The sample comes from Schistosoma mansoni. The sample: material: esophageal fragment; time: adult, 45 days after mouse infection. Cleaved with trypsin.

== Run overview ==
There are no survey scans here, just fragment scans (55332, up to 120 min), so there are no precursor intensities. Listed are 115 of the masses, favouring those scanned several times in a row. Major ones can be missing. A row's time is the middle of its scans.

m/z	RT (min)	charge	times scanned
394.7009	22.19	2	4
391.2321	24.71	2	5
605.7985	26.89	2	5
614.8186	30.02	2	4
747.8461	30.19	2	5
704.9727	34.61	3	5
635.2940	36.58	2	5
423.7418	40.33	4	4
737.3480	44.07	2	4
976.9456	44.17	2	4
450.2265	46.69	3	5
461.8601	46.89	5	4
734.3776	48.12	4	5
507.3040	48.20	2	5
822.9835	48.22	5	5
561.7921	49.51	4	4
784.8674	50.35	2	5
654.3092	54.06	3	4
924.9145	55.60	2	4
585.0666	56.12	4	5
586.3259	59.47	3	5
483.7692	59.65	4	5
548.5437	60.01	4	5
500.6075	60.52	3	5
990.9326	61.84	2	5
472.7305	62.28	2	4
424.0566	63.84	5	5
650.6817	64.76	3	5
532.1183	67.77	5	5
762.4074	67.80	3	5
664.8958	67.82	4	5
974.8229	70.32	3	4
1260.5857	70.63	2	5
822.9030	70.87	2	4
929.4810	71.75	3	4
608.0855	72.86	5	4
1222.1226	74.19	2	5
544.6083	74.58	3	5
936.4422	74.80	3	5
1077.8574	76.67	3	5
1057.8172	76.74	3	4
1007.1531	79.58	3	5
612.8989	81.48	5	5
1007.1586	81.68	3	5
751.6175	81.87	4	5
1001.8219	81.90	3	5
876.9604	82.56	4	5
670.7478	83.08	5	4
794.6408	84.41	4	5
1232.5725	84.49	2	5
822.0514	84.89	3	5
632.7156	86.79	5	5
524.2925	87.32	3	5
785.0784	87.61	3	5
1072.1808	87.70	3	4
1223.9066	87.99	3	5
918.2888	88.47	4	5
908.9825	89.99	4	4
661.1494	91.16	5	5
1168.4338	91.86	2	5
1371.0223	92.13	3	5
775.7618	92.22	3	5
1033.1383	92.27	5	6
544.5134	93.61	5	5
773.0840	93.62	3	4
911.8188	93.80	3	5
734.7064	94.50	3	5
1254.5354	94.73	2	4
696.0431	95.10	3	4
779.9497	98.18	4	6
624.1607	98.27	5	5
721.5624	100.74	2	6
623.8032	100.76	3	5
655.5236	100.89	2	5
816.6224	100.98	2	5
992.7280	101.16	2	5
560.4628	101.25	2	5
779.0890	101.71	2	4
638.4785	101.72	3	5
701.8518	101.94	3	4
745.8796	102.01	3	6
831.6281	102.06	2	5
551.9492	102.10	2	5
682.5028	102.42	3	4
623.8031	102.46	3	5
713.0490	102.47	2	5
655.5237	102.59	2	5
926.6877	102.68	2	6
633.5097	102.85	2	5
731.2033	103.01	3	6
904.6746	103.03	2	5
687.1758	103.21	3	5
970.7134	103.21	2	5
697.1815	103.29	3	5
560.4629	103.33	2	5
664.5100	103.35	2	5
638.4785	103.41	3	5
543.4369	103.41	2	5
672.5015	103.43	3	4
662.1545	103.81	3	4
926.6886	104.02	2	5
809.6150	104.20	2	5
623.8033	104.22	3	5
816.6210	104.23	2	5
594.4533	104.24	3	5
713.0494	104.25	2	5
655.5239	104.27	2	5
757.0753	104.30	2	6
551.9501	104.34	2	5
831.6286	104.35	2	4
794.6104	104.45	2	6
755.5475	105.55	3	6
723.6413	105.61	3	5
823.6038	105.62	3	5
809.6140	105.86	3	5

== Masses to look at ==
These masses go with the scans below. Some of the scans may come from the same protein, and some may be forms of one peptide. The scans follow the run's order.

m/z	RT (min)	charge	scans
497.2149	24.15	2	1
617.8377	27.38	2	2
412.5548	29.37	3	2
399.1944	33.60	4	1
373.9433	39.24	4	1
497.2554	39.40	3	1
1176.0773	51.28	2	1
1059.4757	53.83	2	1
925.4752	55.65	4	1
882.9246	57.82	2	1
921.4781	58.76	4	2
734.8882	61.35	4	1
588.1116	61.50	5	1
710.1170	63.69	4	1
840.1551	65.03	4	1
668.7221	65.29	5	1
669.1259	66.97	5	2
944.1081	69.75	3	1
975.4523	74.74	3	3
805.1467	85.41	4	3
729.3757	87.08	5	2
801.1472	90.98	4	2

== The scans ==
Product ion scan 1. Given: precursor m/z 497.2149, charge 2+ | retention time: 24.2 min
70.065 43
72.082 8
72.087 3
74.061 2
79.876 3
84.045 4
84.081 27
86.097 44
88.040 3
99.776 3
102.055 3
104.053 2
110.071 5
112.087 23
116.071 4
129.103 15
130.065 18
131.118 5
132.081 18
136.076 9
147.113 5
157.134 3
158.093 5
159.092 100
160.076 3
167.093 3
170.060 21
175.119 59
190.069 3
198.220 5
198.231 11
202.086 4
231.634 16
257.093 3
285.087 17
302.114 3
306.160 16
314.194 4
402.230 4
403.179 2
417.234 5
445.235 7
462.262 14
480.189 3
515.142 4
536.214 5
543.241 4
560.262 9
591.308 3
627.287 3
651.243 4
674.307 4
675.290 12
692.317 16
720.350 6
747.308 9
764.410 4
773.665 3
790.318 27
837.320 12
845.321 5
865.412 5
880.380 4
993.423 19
Sequences that fit:
#1 WDDDMRR	60%
#2 another sequence or form	40%
Source protein: Major egg antigen (P12812), if the peptide is right
Annotated peaks:
Imm-D: 88.04
Imm-M: 104.05
Imm-R-NH3: 112.09
y1-NH3: 158.09
Imm-W: 159.09
y1: 175.12
b2: 302.11
y2-NH3: 314.19
internal DMR: 403.18
y3-NH3: 445.24
y3: 462.26
y4-NH3: 560.26
y5-H2O: 674.31
y5-NH3: 675.29
y5: 692.32
y6-NH3: 790.32
prec: 993.42

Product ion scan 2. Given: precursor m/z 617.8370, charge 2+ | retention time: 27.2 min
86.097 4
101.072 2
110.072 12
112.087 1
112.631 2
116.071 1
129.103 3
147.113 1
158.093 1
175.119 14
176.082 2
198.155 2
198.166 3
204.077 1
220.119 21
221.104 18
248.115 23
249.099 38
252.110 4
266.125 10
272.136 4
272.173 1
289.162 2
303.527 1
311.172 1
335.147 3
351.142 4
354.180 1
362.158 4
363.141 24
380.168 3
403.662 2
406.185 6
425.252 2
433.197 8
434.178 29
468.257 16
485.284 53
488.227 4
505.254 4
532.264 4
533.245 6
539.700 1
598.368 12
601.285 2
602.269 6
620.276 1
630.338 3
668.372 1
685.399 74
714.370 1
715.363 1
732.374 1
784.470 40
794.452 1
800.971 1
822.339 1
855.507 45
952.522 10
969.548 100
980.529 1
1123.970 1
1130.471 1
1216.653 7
Sequences that fit:
#1 QHNAVSIPVNR	99%
Source protein: Major egg antigen (P12812)
Annotated peaks:
Imm-L/I: 86.10
a1: 101.07
Imm-H: 110.07
Imm-R-NH3: 112.09
y1-NH3: 158.09
y1: 175.12
b2-H2O: 248.12
b2-NH3: 249.10
internal HN: 252.11
b2: 266.13
y2-NH3: 272.14
y2: 289.16
internal PVN: 311.17
b3-H2O: 362.16
b3-NH3: 363.14
b3: 380.17
b4-H2O: 433.20
b4-NH3: 434.18
y4-NH3: 468.26
y4: 485.28
b5-H2O: 532.26
b5-NH3: 533.25
y5: 598.37
b6-NH3: 620.28
y6-NH3: 668.37
y6: 685.40
b7-H2O: 732.37
y7: 784.47
y8: 855.51
y9-NH3: 952.52
y9: 969.55

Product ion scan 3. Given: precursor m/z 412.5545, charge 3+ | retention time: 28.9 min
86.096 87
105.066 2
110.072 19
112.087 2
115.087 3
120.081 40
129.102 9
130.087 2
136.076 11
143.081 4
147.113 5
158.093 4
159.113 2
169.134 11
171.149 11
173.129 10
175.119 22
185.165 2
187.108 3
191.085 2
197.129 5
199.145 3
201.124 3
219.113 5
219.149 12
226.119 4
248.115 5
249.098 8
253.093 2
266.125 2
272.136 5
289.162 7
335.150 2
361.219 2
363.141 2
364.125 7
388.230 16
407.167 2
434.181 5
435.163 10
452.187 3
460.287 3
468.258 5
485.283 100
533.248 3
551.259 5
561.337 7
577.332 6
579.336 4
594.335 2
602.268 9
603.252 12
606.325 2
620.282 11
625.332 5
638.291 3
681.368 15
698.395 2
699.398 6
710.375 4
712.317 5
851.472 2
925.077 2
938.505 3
Compared with scan 2, this peptide measures about 0.98 Da heavier. Shared peaks include scan 2's b2, y1, y2 and y4.
Sequences that fit:
#1 QHN[+0.9840]AVSIPVNR	99%
Source protein: Major egg antigen (P12812)
Annotated peaks:
Imm-L/I: 86.10
Imm-H: 110.07
Imm-R-NH3: 112.09
y1-NH3: 158.09
internal VS-CO: 159.11
internal PV-CO: 169.13
internal SI-CO: 173.13
y1: 175.12
internal VS: 187.11
internal PV: 197.13
internal SI: 201.12
b2-H2O: 248.12
b2-NH3: 249.10
internal HN[+0.9840]: 253.09
b2: 266.13
y2-NH3: 272.14
y2: 289.16
b3-H2O: 363.14
b3-NH3: 364.13
y3: 388.23
b4-H2O: 434.18
b4-NH3: 435.16
b4: 452.19
y4-NH3: 468.26
y4: 485.28
b5-H2O: 533.25
b5: 551.26
b6-H2O: 620.28
b6: 638.29

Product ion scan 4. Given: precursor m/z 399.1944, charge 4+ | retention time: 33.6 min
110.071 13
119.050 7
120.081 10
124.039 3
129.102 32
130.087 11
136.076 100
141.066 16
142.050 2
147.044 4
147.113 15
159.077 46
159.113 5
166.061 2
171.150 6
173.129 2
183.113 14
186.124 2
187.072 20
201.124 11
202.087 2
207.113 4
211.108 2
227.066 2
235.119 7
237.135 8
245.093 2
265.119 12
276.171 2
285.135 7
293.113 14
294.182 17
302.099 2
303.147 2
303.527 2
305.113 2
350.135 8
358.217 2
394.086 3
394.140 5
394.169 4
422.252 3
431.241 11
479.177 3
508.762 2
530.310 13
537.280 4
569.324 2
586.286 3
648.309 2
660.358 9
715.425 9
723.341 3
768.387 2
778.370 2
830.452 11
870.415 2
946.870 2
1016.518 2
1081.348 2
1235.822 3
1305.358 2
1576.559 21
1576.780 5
Sequences that fit:
#1 DAYEVGEDGKVHFK	98%
Source protein: Major egg antigen (P12812)
Annotated peaks:
Imm-H: 110.07
Imm-F: 120.08
y1-H2O: 129.10
y1-NH3: 130.09
Imm-Y: 136.08
y1: 147.11
a2: 159.08
internal GK: 186.12
b2: 187.07
internal VH: 237.14
internal YE-CO: 265.12
y2-H2O: 276.17
internal HF: 285.14
internal YE: 293.11
y2: 294.18
internal GED: 302.10
b3: 350.14
y6^2+: 358.22
internal GKVH: 422.25
y3: 431.24
b4: 479.18
y9^2+: 508.76
y4: 530.31
y6: 715.43
y7: 830.45
y9: 1016.52

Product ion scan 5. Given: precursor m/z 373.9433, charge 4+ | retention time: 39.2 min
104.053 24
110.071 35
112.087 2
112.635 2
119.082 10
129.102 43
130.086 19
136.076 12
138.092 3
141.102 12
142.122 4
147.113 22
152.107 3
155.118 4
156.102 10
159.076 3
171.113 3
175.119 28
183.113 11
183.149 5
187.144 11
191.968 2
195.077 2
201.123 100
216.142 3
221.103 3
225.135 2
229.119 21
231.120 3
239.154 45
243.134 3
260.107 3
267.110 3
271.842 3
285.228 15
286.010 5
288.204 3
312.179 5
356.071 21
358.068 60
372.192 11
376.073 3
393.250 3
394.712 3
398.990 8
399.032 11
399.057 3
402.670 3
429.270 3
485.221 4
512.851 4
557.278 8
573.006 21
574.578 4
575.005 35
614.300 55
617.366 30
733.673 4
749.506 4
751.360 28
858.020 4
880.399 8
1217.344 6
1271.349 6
Sequences that fit:
#1 DLLTGLEHGSGTHR	99%
Source protein: a variant or close relative of Major egg antigen (P12812)
Annotated peaks:
Imm-H: 110.07
Imm-R-NH3: 112.09
y1: 175.12
a2: 201.12
b2: 229.12
y2: 312.18
y5: 557.28
y6: 614.30
y7: 751.36
y8: 880.40

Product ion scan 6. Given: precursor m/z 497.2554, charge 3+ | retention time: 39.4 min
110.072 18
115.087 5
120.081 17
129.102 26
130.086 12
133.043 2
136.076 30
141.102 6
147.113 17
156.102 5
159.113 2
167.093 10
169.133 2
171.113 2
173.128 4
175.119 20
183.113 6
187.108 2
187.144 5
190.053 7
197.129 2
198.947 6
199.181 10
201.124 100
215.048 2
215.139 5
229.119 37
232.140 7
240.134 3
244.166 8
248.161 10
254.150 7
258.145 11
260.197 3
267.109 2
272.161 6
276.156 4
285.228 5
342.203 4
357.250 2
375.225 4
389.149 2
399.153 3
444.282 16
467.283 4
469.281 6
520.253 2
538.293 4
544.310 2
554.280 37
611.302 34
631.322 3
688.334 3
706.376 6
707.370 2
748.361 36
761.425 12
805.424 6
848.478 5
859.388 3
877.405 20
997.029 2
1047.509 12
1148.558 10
Sequences that fit:
#1 DLLTGLEHGGGAH[+57.0215]R	60%
#2 DLLTGLEH[+57.0215]GGGAHR	5%
#3 another sequence or form	35%
Source protein: Major egg antigen (P12812), if the peptide is right
Annotated peaks (first sequence):
Imm-H: 110.07
internal GL: 171.11
y1: 175.12
internal LT-CO: 187.14
internal LT-H2O: 197.13
a2: 201.12
internal LT: 215.14
b2: 229.12
internal LTG-H2O: 254.15
internal EH: 267.11
internal LTG: 272.16
b3: 342.20
y5: 554.28
y6: 611.30
y12^2+: 631.32
y7: 748.36
y8-H2O: 859.39
y8: 877.41
y10: 1047.51
y11: 1148.56

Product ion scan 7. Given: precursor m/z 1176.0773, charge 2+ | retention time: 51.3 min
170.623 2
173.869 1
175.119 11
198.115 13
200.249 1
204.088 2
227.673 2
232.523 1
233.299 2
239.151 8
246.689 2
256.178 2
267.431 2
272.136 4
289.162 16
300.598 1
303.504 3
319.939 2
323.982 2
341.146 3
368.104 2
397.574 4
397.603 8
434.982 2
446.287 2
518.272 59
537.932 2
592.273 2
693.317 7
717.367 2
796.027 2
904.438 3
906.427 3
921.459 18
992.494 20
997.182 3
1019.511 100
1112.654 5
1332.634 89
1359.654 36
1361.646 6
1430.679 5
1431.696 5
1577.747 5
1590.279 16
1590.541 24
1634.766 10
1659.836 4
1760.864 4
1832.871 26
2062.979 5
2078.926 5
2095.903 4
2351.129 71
Sequences that fit:
#1 VRFDAQGFAPQDINVTSSENR	99%
Source protein: Major egg antigen (P12812)
Annotated peaks:
y1: 175.12
b2-NH3: 239.15
b2: 256.18
y2-NH3: 272.14
y2: 289.16
internal PQD: 341.15
b4: 518.27
y5: 592.27
y6: 693.32
b6: 717.37
b8-NH3: 904.44
y8: 906.43
b8: 921.46
b9: 992.49
y9: 1019.51
b12: 1332.63
y12: 1359.65
y13: 1430.68
y14: 1577.75
y15: 1634.77
b19: 2062.98
y19-NH3: 2078.93
prec: 2351.13

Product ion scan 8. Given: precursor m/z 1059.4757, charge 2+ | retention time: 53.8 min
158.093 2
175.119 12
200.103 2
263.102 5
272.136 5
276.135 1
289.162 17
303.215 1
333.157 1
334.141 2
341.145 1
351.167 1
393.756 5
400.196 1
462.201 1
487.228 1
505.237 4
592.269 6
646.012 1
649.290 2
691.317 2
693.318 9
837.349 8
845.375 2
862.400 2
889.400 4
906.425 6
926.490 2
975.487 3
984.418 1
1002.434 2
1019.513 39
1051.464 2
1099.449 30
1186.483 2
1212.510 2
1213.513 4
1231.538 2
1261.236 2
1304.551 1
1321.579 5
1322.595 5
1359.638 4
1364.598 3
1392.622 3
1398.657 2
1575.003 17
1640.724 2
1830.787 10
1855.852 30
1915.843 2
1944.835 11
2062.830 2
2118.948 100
Compared with scan 7, this peptide measures about 233.20 Da lighter. Recurring here: that scan's y1, y2, y5, y6, y8 and y9. Shifted by that mass: that scan's b12 to 1099.45 (b10 here).
Sequences that fit:
#1 FDAQGFAPQDINVTSSENR with a sodium ion in place of a proton (+21.982 Da) (unlocalised)	90%
Source protein: Major egg antigen (P12812)
Annotated peaks:
y1-NH3: 158.09
y1: 175.12
internal AQ: 200.10
b2: 263.10
y2-NH3: 272.14
internal GFA: 276.14
y2: 289.16
internal QGF: 333.16
b3: 334.14
y3-H2O: 400.20
b4: 462.20
y4-H2O: 487.23
y4: 505.24
y5: 592.27
y12^2+: 691.32
y6: 693.32
y8-NH3: 889.40
y8: 906.43
y9: 1019.51
b10: 1099.45
y12-NH3: 1364.60
y17: 1855.85

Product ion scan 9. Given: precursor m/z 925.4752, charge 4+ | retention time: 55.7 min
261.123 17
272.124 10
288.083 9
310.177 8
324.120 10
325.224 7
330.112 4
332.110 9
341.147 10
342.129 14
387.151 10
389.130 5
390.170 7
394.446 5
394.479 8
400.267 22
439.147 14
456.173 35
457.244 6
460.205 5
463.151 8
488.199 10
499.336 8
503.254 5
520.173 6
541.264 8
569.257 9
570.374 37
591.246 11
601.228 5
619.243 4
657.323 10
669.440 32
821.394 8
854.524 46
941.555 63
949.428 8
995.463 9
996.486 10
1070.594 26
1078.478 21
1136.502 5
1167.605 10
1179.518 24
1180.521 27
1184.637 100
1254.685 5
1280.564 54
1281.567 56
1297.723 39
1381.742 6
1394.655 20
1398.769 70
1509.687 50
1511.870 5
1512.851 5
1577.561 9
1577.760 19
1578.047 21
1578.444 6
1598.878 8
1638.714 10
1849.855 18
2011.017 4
Sequences that fit:
#1 MTDDGVLM[+15.9949]LEAPVKVDQNQSLTLNESGQVAVRPK	90%
Source protein: Major egg antigen (P12812)
Annotated peaks:
internal DGV: 272.12
internal DDG: 288.08
internal PVK: 325.22
b3-H2O: 330.11
internal TDD: 332.11
internal DDGV: 387.15
internal TDDG: 389.13
internal M[+15.9949]LE: 390.17
y3: 400.27
b4: 463.15
y4: 499.34
internal LM[+15.9949]LE: 503.25
b5: 520.17
y5: 570.37
a6: 591.25
b6-H2O: 601.23
b6: 619.24
y6: 669.44
y8: 854.52
y9: 941.56
y10: 1070.59
y11-NH3: 1167.61
y11: 1184.64
y12: 1297.72
y13-NH3: 1381.74
y13: 1398.77
y14: 1511.87
y15: 1598.88
Likely also present: NPEDITTEEYAEFYK, 2+, precursor 924.91. Ions: y2 310.18, b3 341.15, b4 456.17, y3 457.24, b5 569.26, y5 657.32, y7 949.43, y8 1078.48, y9 1179.52, y10 1280.56

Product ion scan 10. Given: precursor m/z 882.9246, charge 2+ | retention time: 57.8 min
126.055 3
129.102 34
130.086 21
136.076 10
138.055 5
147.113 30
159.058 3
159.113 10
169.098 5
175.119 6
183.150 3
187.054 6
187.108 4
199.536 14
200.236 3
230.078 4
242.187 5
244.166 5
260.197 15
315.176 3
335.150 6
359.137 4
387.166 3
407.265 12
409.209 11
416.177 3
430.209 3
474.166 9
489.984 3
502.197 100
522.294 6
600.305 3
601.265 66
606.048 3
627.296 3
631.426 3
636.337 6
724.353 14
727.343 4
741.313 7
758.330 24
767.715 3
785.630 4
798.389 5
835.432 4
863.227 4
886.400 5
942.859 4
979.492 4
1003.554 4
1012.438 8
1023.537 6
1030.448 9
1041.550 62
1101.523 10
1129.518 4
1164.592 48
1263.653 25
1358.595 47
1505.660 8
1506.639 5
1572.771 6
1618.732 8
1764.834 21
Sequences that fit:
#1 M[+15.9949]GS[-18.0106]LDVPSTGSVNDFLK	45%
#2 M[+15.9949]GSLD[-18.0106]VPSTGSVNDFLK	35%
#3 another sequence or form	20%
Source protein: Major egg antigen (P12812), if the peptide is right
Annotated peaks (first sequence):
y1-H2O: 129.10
y1-NH3: 130.09
y1: 147.11
internal SV-CO: 159.11
internal SV-H2O: 169.10
b2-H2O: 187.05
internal SV: 187.11
internal ND: 230.08
y2-H2O: 242.19
y2: 260.20
b4: 387.17
y3: 407.27
internal SVND: 416.18
b5: 502.20
y4: 522.29
b6: 601.27
y5: 636.34
b9: 886.40
b11-H2O: 1012.44
b11: 1030.45
a12: 1101.52
b12: 1129.52
y11: 1164.59
y12: 1263.65
b14: 1358.60
b15: 1505.66
b16: 1618.73

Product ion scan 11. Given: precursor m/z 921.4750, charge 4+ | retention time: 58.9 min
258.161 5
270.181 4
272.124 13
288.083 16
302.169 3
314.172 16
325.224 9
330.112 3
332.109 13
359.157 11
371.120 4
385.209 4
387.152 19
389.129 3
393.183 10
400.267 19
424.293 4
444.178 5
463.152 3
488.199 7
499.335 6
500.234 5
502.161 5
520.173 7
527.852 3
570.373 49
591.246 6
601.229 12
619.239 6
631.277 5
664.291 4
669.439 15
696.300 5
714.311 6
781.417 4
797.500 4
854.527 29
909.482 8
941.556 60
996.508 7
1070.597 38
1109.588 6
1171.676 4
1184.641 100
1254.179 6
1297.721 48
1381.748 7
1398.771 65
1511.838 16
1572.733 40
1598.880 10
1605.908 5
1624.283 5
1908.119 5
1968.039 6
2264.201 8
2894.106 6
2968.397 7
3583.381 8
Compared with scan 9, the neutral mass is about 16.00 Da lighter. The peaks in common include scan 9's y8, y9, y10, y11, y12, y13, y14 and y15.
Sequences that fit:
#1 MTDDGVLMLEAPVKVDQNQSLTLNESGQVAVRPK	99%
Source protein: Major egg antigen (P12812)
Annotated peaks:
internal GVL: 270.18
internal DGV: 272.12
internal DDG: 288.08
internal SLT: 302.17
internal LEA: 314.17
internal PVK: 325.22
b3-H2O: 330.11
internal TDD: 332.11
internal DGVL: 385.21
internal DDGV: 387.15
internal TDDG: 389.13
y3: 400.27
internal PVKV: 424.29
b4: 463.15
y4: 499.34
b5-H2O: 502.16
b5: 520.17
y5: 570.37
a6: 591.25
b6-H2O: 601.23
b6: 619.24
y6: 669.44
b7-H2O: 714.31
y7: 797.50
y8: 854.53
y9: 941.56
y10: 1070.60
y11: 1184.64
y23^2+: 1254.18
y12: 1297.72
y13-NH3: 1381.75
y13: 1398.77
y14: 1511.84
y15: 1598.88

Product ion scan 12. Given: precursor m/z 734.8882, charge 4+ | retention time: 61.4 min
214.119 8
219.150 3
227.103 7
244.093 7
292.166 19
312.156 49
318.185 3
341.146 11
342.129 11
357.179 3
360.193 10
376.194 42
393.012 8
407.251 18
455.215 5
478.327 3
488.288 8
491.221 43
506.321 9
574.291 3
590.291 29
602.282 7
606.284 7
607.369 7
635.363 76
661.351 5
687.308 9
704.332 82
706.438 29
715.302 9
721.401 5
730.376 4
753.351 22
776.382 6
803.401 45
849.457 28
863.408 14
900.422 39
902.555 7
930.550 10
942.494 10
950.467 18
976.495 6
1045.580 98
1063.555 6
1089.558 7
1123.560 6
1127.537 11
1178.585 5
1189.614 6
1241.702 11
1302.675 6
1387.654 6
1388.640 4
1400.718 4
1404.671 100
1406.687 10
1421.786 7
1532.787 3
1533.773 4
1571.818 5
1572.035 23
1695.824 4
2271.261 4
Sequences that fit:
#1 RLHVEVPVDPVYKPEDLFVNVDSNR	99%
Source protein: a variant or close relative of Major egg antigen (P12812)
Annotated peaks:
internal VN: 214.12
internal PE: 227.10
internal YK: 292.17
internal PVD: 312.16
b5^2+: 318.19
internal PED: 342.13
internal PVY: 360.19
y3: 376.19
b3: 407.25
internal PEDL: 455.22
a4: 478.33
internal PVYK: 488.29
y4: 491.22
b4: 506.32
y5: 590.29
internal PEDLF: 602.28
a5: 607.37
b5: 635.36
y6-NH3: 687.31
y6: 704.33
y7: 803.40
a8: 902.56
b8: 930.55
y8: 950.47
b9: 1045.58
y9: 1063.56
y10: 1178.59
b11: 1241.70
y12-NH3: 1387.65
y12: 1404.67
y14: 1695.82

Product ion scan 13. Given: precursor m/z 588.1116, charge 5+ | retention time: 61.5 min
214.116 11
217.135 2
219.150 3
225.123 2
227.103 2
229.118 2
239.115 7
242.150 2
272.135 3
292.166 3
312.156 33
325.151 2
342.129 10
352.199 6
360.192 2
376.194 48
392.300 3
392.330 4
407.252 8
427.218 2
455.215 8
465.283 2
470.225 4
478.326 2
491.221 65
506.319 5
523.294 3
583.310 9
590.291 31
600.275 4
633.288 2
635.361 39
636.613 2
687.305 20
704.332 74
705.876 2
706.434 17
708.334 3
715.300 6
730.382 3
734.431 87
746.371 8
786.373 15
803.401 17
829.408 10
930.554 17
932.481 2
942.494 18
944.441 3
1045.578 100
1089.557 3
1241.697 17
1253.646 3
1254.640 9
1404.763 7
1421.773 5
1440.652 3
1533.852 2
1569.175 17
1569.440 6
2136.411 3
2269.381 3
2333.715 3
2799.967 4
Same neutral mass as scan 12, at another charge and at about the same time. The peaks in common include that scan's b8, b9, b11, y3, y4, y5, y6 and y7.
Sequences that fit:
#1 RLHVEVPVDPVYKPEDLFVNVDSNR	99%
Source protein: a variant or close relative of Major egg antigen (P12812)
Annotated peaks:
internal PE: 227.10
internal VE: 229.12
y2-NH3: 272.14
internal YK: 292.17
internal PVD: 312.16
internal PED: 342.13
internal PVY: 360.19
y3: 376.19
b3: 407.25
internal PEDL: 455.22
internal KPED: 470.23
a4: 478.33
y4: 491.22
b4: 506.32
b9^2+: 523.29
y5: 590.29
b5: 635.36
y6-NH3: 687.31
y6: 704.33
a6: 706.43
b6: 734.43
y7-NH3: 786.37
y7: 803.40
b8: 930.55
b9: 1045.58
b11: 1241.70
b12: 1404.76

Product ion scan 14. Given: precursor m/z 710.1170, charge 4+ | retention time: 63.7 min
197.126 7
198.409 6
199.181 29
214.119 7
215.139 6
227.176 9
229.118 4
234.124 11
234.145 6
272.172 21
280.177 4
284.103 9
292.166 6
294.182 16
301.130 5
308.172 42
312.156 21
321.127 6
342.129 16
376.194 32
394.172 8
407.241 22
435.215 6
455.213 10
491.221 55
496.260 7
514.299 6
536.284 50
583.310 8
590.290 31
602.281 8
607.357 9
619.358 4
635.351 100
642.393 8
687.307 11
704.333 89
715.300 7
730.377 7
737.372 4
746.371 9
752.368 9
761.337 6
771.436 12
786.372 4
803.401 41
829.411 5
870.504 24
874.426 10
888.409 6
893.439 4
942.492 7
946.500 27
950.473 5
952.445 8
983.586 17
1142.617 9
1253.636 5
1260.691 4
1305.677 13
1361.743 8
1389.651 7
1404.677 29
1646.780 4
Relative to scan 13, this peptide measures about 99.08 Da lighter. The peaks in common include scan 13's y3, y4, y5, y6 and y7. Moved by the same mass: scan 13's b3 to 308.17 (b2 here), b4 to 407.24 (b3 here), b5 to 536.28 (b4 here), b6 to 635.35 (b5 here), b9 to 946.50 (b8 here).
Sequences that fit:
#1 [+57.0215]-LHVEVPVDPVYKPEDLFVNVDSNR	65%
#2 LH[+57.0215]VEVPVDPVYKPEDLFVNVDSNR	5%
#3 another sequence or form	30%
Source protein: a variant or close relative of Major egg antigen (P12812), if the peptide is right
Annotated peaks (first sequence):
internal VN: 214.12
internal VE: 229.12
a2: 280.18
internal YK: 292.17
b2: 308.17
internal PVD: 312.16
internal PED: 342.13
y3: 376.19
b3: 407.24
internal PEDL: 455.21
y4: 491.22
b4: 536.28
y5: 590.29
internal PEDLF: 602.28
a5: 607.36
b5: 635.35
y6-NH3: 687.31
y6: 704.33
y7-NH3: 786.37
y7: 803.40
b8: 946.50
y8: 950.47
b10: 1142.62
b11: 1305.68
y12: 1404.68

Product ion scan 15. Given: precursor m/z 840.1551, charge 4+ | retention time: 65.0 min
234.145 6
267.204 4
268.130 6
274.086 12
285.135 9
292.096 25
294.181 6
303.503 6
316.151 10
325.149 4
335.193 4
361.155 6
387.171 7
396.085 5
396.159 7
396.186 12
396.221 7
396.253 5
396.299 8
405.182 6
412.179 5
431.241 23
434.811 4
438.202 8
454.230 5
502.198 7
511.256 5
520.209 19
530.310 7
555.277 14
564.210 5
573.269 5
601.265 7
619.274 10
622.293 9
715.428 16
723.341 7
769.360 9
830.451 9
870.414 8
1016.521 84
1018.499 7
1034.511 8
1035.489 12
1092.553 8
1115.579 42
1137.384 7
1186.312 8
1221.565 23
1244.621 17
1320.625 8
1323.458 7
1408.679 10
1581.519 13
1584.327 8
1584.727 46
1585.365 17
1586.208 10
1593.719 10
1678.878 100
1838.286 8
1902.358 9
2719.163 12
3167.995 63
Against scan 4, this peptide measures about 1763.84 Da heavier. The peaks in common include scan 4's y2, y3, y4, y6, y7 and y9.
Sequences that fit:
#1 M[+15.9949]GSLDVPSTGSVNDFLKDAYEVGEDGKVHFK	90%
Source protein: Major egg antigen (P12812)
Annotated peaks:
b3-H2O: 274.09
b3: 292.10
y2: 294.18
internal SLD: 316.15
b4-H2O: 387.17
b4: 405.18
y3: 431.24
b5-H2O: 502.20
b5: 520.21
y4: 530.31
b6-CH4SO: 555.28
b6-H2O: 601.27
b6: 619.27
y6: 715.43
y7: 830.45
y9: 1016.52
y10: 1115.58
y11: 1244.62

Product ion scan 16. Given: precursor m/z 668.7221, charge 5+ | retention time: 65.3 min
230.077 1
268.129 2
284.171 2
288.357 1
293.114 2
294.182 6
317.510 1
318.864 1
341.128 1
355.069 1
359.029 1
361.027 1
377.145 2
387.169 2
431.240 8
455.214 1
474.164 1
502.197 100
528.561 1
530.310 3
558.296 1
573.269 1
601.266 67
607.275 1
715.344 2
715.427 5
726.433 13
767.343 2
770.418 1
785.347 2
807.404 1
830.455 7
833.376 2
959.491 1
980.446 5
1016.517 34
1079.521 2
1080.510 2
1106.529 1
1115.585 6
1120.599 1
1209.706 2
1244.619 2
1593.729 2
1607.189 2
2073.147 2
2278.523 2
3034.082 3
Sequences that fit:
#1 M[+15.9949]GS[-18.0106]LDVPSTGSVNDFLKDAYEVGEDGKVHFK	25%
#2 M[+15.9949]GSLD[-18.0106]VPSTGSVNDFLKDAYEVGEDGKVHFK	15%
#3 another sequence or form	60%
Source protein: Major egg antigen (P12812), if the peptide is right
Annotated peaks (first sequence):
internal ND: 230.08
internal YE: 293.11
y2: 294.18
internal NDF: 377.15
b4: 387.17
y3: 431.24
b5: 502.20
y4: 530.31
y10^2+: 558.30
a6: 573.27
b6: 601.27
y6: 715.43
b8-H2O: 767.34
b8: 785.35
y7: 830.46
y8: 959.49
y9: 1016.52
y10: 1115.59
y11: 1244.62

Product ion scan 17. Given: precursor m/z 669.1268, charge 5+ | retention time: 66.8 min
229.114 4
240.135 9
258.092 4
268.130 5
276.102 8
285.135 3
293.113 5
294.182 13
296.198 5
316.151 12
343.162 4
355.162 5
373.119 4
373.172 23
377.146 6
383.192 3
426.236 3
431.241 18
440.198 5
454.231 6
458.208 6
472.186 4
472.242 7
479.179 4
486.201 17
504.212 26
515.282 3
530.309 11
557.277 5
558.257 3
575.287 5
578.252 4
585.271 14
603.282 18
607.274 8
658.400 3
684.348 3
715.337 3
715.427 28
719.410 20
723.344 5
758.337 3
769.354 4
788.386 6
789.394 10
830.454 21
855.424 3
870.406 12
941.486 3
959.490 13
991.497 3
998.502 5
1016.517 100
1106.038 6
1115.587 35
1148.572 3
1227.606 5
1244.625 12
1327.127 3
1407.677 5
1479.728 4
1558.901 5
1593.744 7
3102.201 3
Relative to scan 15, the neutral mass is about 15.99 Da lighter. The peaks in common include that scan's y2, y3, y4, y6, y7, y9, y10 and y11. Moved by the same mass: scan 15's b3 to 276.10, b5 to 504.21, b6 to 603.28.
Sequences that fit:
#1 MGSLDVPSTGSVNDFLKDAYEVGEDGKVHFK	99%
Source protein: Major egg antigen (P12812)
Annotated peaks:
b3-H2O: 258.09
b3: 276.10
internal HF: 285.14
internal YE: 293.11
y2: 294.18
internal SLD: 316.15
internal PSTG: 343.16
internal GSLD: 373.17
internal NDF: 377.15
y3: 431.24
internal DAYE: 479.18
b5-H2O: 486.20
b5: 504.21
y4: 530.31
a6: 575.29
b6-H2O: 585.27
b6: 603.28
y5: 658.40
y6: 715.43
b8-H2O: 769.35
y14-H2O^2+: 788.39
y7: 830.45
b9-H2O: 870.41
y8-H2O: 941.49
y8: 959.49
y17^2+: 991.50
y9-H2O: 998.50
y9: 1016.52
y19^2+: 1106.04
y10: 1115.59
y22^2+: 1227.61
y11: 1244.63
y12: 1407.68
y14: 1593.74

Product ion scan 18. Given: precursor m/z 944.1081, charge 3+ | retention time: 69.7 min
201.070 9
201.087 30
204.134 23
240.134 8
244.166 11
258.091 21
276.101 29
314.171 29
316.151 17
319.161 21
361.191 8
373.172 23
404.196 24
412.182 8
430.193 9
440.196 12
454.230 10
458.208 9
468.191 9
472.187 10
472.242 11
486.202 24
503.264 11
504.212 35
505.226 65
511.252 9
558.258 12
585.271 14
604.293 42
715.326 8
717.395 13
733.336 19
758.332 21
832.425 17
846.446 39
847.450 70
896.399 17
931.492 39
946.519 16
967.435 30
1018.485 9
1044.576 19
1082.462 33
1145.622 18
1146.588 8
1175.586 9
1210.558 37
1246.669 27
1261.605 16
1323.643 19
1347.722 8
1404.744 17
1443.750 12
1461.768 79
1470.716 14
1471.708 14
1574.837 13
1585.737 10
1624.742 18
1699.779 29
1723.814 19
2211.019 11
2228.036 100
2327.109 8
Against scan 17, this peptide measures about 511.30 Da lighter. The peaks in common include that scan's b3 and b5. Moved by the same mass: that scan's y6 to 204.13 (y2 here), y7 to 319.16 (y3 here), y9 to 505.23 (y5 here), y10 to 604.29 (y6 here), y11 to 733.34 (y7 here).
Sequences that fit:
#1 MGSLDVPSTGSVNDFLKDAYEVGEDGK	99%
Source protein: Major egg antigen (P12812)
Annotated peaks:
y2: 204.13
b3-H2O: 258.09
b3: 276.10
internal SLD: 316.15
y3: 319.16
internal GSLD: 373.17
y4-H2O: 430.19
b5-H2O: 486.20
b5: 504.21
y5: 505.23
b6-H2O: 585.27
y6: 604.29
y7-H2O: 715.33
y7: 733.34
y8: 896.40
y9: 967.44
y10: 1082.46
y11: 1210.56
y12: 1323.64
y13: 1470.72
y13 isotope: 1471.71
y14: 1585.74
y15: 1699.78
y21-NH3: 2211.02
y21: 2228.04
y22: 2327.11

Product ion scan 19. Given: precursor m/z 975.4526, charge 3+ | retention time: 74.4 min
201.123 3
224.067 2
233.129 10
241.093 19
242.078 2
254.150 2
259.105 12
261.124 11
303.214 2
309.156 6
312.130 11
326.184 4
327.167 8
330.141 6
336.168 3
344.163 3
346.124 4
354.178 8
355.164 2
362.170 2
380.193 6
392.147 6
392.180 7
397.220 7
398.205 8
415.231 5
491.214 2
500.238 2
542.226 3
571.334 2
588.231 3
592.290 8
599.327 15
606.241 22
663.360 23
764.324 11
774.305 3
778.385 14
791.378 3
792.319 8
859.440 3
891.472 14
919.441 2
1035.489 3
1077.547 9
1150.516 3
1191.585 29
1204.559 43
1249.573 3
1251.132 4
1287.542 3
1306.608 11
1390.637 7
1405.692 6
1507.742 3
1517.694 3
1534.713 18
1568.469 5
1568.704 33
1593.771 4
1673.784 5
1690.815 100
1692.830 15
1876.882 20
Sequences that fit:
#1 GNSIAPYTEDWPSTVDNWIDSSWKR	99%
Source protein: Major egg antigen (P12812)
Annotated peaks:
internal SI: 201.12
internal PY-CO: 233.13
b3-H2O: 241.09
b3-NH3: 242.08
b3: 259.11
internal PY: 261.12
y2: 303.21
internal PYT-H2O: 344.16
internal TED: 346.12
b4-H2O: 354.18
b4-NH3: 355.16
internal PYT: 362.17
internal PYTE: 491.21
internal PSTVD: 500.24
internal PYTED: 606.24
y5: 663.36
y6: 778.39
internal PYTEDW: 792.32
y7: 891.47
y8: 1077.55
y9: 1191.59
y10: 1306.61
y11: 1405.69
y13: 1593.77
y14-NH3: 1673.78
y14: 1690.82
y15: 1876.88

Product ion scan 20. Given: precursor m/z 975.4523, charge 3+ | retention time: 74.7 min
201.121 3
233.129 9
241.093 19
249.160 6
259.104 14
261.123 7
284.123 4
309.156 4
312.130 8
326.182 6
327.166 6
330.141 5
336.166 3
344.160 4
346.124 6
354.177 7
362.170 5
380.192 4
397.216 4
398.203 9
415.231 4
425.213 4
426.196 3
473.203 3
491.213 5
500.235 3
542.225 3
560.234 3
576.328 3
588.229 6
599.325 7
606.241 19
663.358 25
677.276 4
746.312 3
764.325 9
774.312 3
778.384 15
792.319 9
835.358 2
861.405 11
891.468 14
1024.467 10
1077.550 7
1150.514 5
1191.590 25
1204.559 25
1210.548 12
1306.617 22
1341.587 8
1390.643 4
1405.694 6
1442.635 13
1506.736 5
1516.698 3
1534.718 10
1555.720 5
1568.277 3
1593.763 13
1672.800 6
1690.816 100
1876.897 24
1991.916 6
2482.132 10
Same precursor as scan 19 and at about the same time. Recurring here: that scan's y7, y8, y9, y10, y11, y13, y14 and y15.
Sequences that fit:
#1 GNSIAPYTEDWPSTVDNWIDSSWKR	98%
Source protein: Major egg antigen (P12812)
Annotated peaks:
internal SI: 201.12
internal PY-CO: 233.13
b3-H2O: 241.09
b3: 259.10
internal PY: 261.12
internal PYT-H2O: 344.16
internal TED: 346.12
b4-H2O: 354.18
internal PYT: 362.17
b5-H2O: 425.21
b5-NH3: 426.20
internal PYTE: 491.21
internal PSTVD: 500.24
y4: 576.33
internal PYTED: 606.24
y5: 663.36
y6: 778.38
internal PYTEDW: 792.32
y7: 891.47
y8: 1077.55
y9: 1191.59
y10: 1306.62
y11: 1405.69
y12: 1506.74
y13: 1593.76
y14-H2O: 1672.80
y14: 1690.82
y15: 1876.90
y16: 1991.92
y20: 2482.13

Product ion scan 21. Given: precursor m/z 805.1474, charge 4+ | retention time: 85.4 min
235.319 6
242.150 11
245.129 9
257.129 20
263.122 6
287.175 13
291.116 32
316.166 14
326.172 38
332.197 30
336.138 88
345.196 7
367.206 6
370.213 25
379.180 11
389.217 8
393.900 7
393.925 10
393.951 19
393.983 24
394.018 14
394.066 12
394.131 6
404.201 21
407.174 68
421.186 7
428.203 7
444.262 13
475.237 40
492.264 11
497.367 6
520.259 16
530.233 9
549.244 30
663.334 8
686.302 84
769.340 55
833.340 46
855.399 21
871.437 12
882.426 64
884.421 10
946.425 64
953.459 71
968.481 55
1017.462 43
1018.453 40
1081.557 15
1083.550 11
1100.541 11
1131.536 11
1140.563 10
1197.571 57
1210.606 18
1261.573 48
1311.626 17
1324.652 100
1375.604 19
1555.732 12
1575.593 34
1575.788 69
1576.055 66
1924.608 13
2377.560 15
Sequences that fit:
#1 GMFALLPLDTFSHGILENPFALM[+15.9949]HQMDR	90%
Source protein: a variant or close relative of Major egg antigen (P12812)
Annotated peaks:
internal PFA: 316.17
internal PLD: 326.17
internal FAL: 332.20
b3: 336.14
a4: 379.18
b4: 407.17
y3: 421.19
a5: 492.26
b5: 520.26
y4: 549.24
y5: 686.30
y6-CH4SO: 769.34
y6: 833.34
y7-CH4SO: 882.43
y7: 946.43
y8-CH4SO: 953.46
y8: 1017.46
y10: 1261.57
y11-CH4SO: 1311.63

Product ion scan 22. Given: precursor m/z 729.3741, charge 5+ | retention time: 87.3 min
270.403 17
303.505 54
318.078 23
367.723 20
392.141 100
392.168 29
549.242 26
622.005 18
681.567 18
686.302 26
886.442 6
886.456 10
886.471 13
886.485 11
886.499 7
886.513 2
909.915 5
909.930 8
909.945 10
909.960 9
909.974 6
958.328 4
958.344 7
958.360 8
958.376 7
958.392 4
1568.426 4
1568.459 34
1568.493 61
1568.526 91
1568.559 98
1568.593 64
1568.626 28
Sequences that fit:
#1 LRRGM[+15.9949]FALLPLDTFSHGILENPFALMHQMDR	35%
#2 LRRGMFALLPLDTFSHGILENPFALM[+15.9949]HQMDR	20%
#3 another sequence or form	45%
Source protein: a variant or close relative of Major egg antigen (P12812), if the peptide is right
Annotated peaks (first sequence):
y4: 549.24
y5: 686.30
y15^2+: 886.44

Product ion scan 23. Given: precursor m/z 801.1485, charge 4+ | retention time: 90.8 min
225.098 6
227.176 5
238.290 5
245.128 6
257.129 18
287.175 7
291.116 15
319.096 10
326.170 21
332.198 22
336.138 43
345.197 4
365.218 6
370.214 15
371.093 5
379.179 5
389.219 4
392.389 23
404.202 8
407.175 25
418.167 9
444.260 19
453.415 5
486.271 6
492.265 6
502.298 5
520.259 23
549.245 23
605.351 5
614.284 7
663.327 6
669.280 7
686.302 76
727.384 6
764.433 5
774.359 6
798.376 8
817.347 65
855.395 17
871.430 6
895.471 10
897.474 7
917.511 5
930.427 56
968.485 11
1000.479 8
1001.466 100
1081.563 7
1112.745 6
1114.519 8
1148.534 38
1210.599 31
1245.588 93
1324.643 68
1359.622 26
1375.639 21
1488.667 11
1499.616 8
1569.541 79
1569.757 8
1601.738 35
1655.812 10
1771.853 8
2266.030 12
Compared with scan 21, this peptide measures about 16.00 Da lighter. The peaks in common include that scan's b3, b4, b5, y4 and y5. Shifted by that mass: scan 21's y6 to 817.35, y7 to 930.43, y8 to 1001.47, y10 to 1245.59.
Sequences that fit:
#1 GMFALLPLDTFSHGILENPFALMHQMDR	99%
Source protein: a variant or close relative of Major egg antigen (P12812)
Annotated peaks:
internal SH: 225.10
internal LL: 227.18
internal PF: 245.13
internal PLD: 326.17
internal FAL: 332.20
b3: 336.14
a4: 379.18
b4: 407.18
a5: 492.27
b5: 520.26
y4: 549.25
y5-NH3: 669.28
y5: 686.30
y6: 817.35
y7: 930.43
y8: 1001.47
y9: 1148.53
y10: 1245.59
y11: 1359.62
y12: 1488.67
y15: 1771.85

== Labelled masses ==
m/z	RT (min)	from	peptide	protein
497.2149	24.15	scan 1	WDDDMRR (uncertain)	Major egg antigen (P12812), if the peptide is right
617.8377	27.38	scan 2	QHNAVSIPVNR	Major egg antigen (P12812)
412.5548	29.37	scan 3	QHN[+0.9840]AVSIPVNR	Major egg antigen (P12812)
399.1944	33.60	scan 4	DAYEVGEDGKVHFK	Major egg antigen (P12812)
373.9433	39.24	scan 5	DLLTGLEHGSGTHR	a variant or close relative of Major egg antigen (P12812)
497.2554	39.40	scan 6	DLLTGLEHGGGAH[+57.0215]R (uncertain)	Major egg antigen (P12812), if the peptide is right
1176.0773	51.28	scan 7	VRFDAQGFAPQDINVTSSENR	Major egg antigen (P12812)
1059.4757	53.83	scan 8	FDAQGFAPQDINVTSSENR and a sodium ion in place of a proton (+21.982 Da), position not fixed by the fragments	Major egg antigen (P12812)
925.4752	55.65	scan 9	MTDDGVLM[+15.9949]LEAPVKVDQNQSLTLNESGQVAVRPK	Major egg antigen (P12812)
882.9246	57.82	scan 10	M[+15.9949]GS[-18.0106]LDVPSTGSVNDFLK (only a guess)	Major egg antigen (P12812), if the peptide is right
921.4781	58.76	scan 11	MTDDGVLMLEAPVKVDQNQSLTLNESGQVAVRPK	Major egg antigen (P12812)
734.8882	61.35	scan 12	RLHVEVPVDPVYKPEDLFVNVDSNR	a variant or close relative of Major egg antigen (P12812)
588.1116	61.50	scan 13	RLHVEVPVDPVYKPEDLFVNVDSNR	a variant or close relative of Major egg antigen (P12812)
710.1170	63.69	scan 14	[+57.0215]-LHVEVPVDPVYKPEDLFVNVDSNR (uncertain)	a variant or close relative of Major egg antigen (P12812), if the peptide is right
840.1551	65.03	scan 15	M[+15.9949]GSLDVPSTGSVNDFLKDAYEVGEDGKVHFK	Major egg antigen (P12812)
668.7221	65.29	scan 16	M[+15.9949]GS[-18.0106]LDVPSTGSVNDFLKDAYEVGEDGKVHFK (only a guess)	Major egg antigen (P12812), if the peptide is right
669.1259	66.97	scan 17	MGSLDVPSTGSVNDFLKDAYEVGEDGKVHFK	Major egg antigen (P12812)
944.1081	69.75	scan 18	MGSLDVPSTGSVNDFLKDAYEVGEDGK	Major egg antigen (P12812)
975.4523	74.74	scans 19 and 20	GNSIAPYTEDWPSTVDNWIDSSWKR	Major egg antigen (P12812)
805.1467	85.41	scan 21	GMFALLPLDTFSHGILENPFALM[+15.9949]HQMDR	a variant or close relative of Major egg antigen (P12812)
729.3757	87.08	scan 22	LRRGM[+15.9949]FALLPLDTFSHGILENPFALMHQMDR (only a guess)	a variant or close relative of Major egg antigen (P12812), if the peptide is right
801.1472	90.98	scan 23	GMFALLPLDTFSHGILENPFALMHQMDR	a variant or close relative of Major egg antigen (P12812)

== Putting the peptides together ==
- Scans 2, 3, 4, 5, 7, 8, 9, 11, 12, 13, 15, 17, 18, 19, 20, 21 and 23: 11 peptides of Major egg antigen (P12812) or of its close relatives. Scans 1, 6, 10, 14, 16 and 22 may belong here too.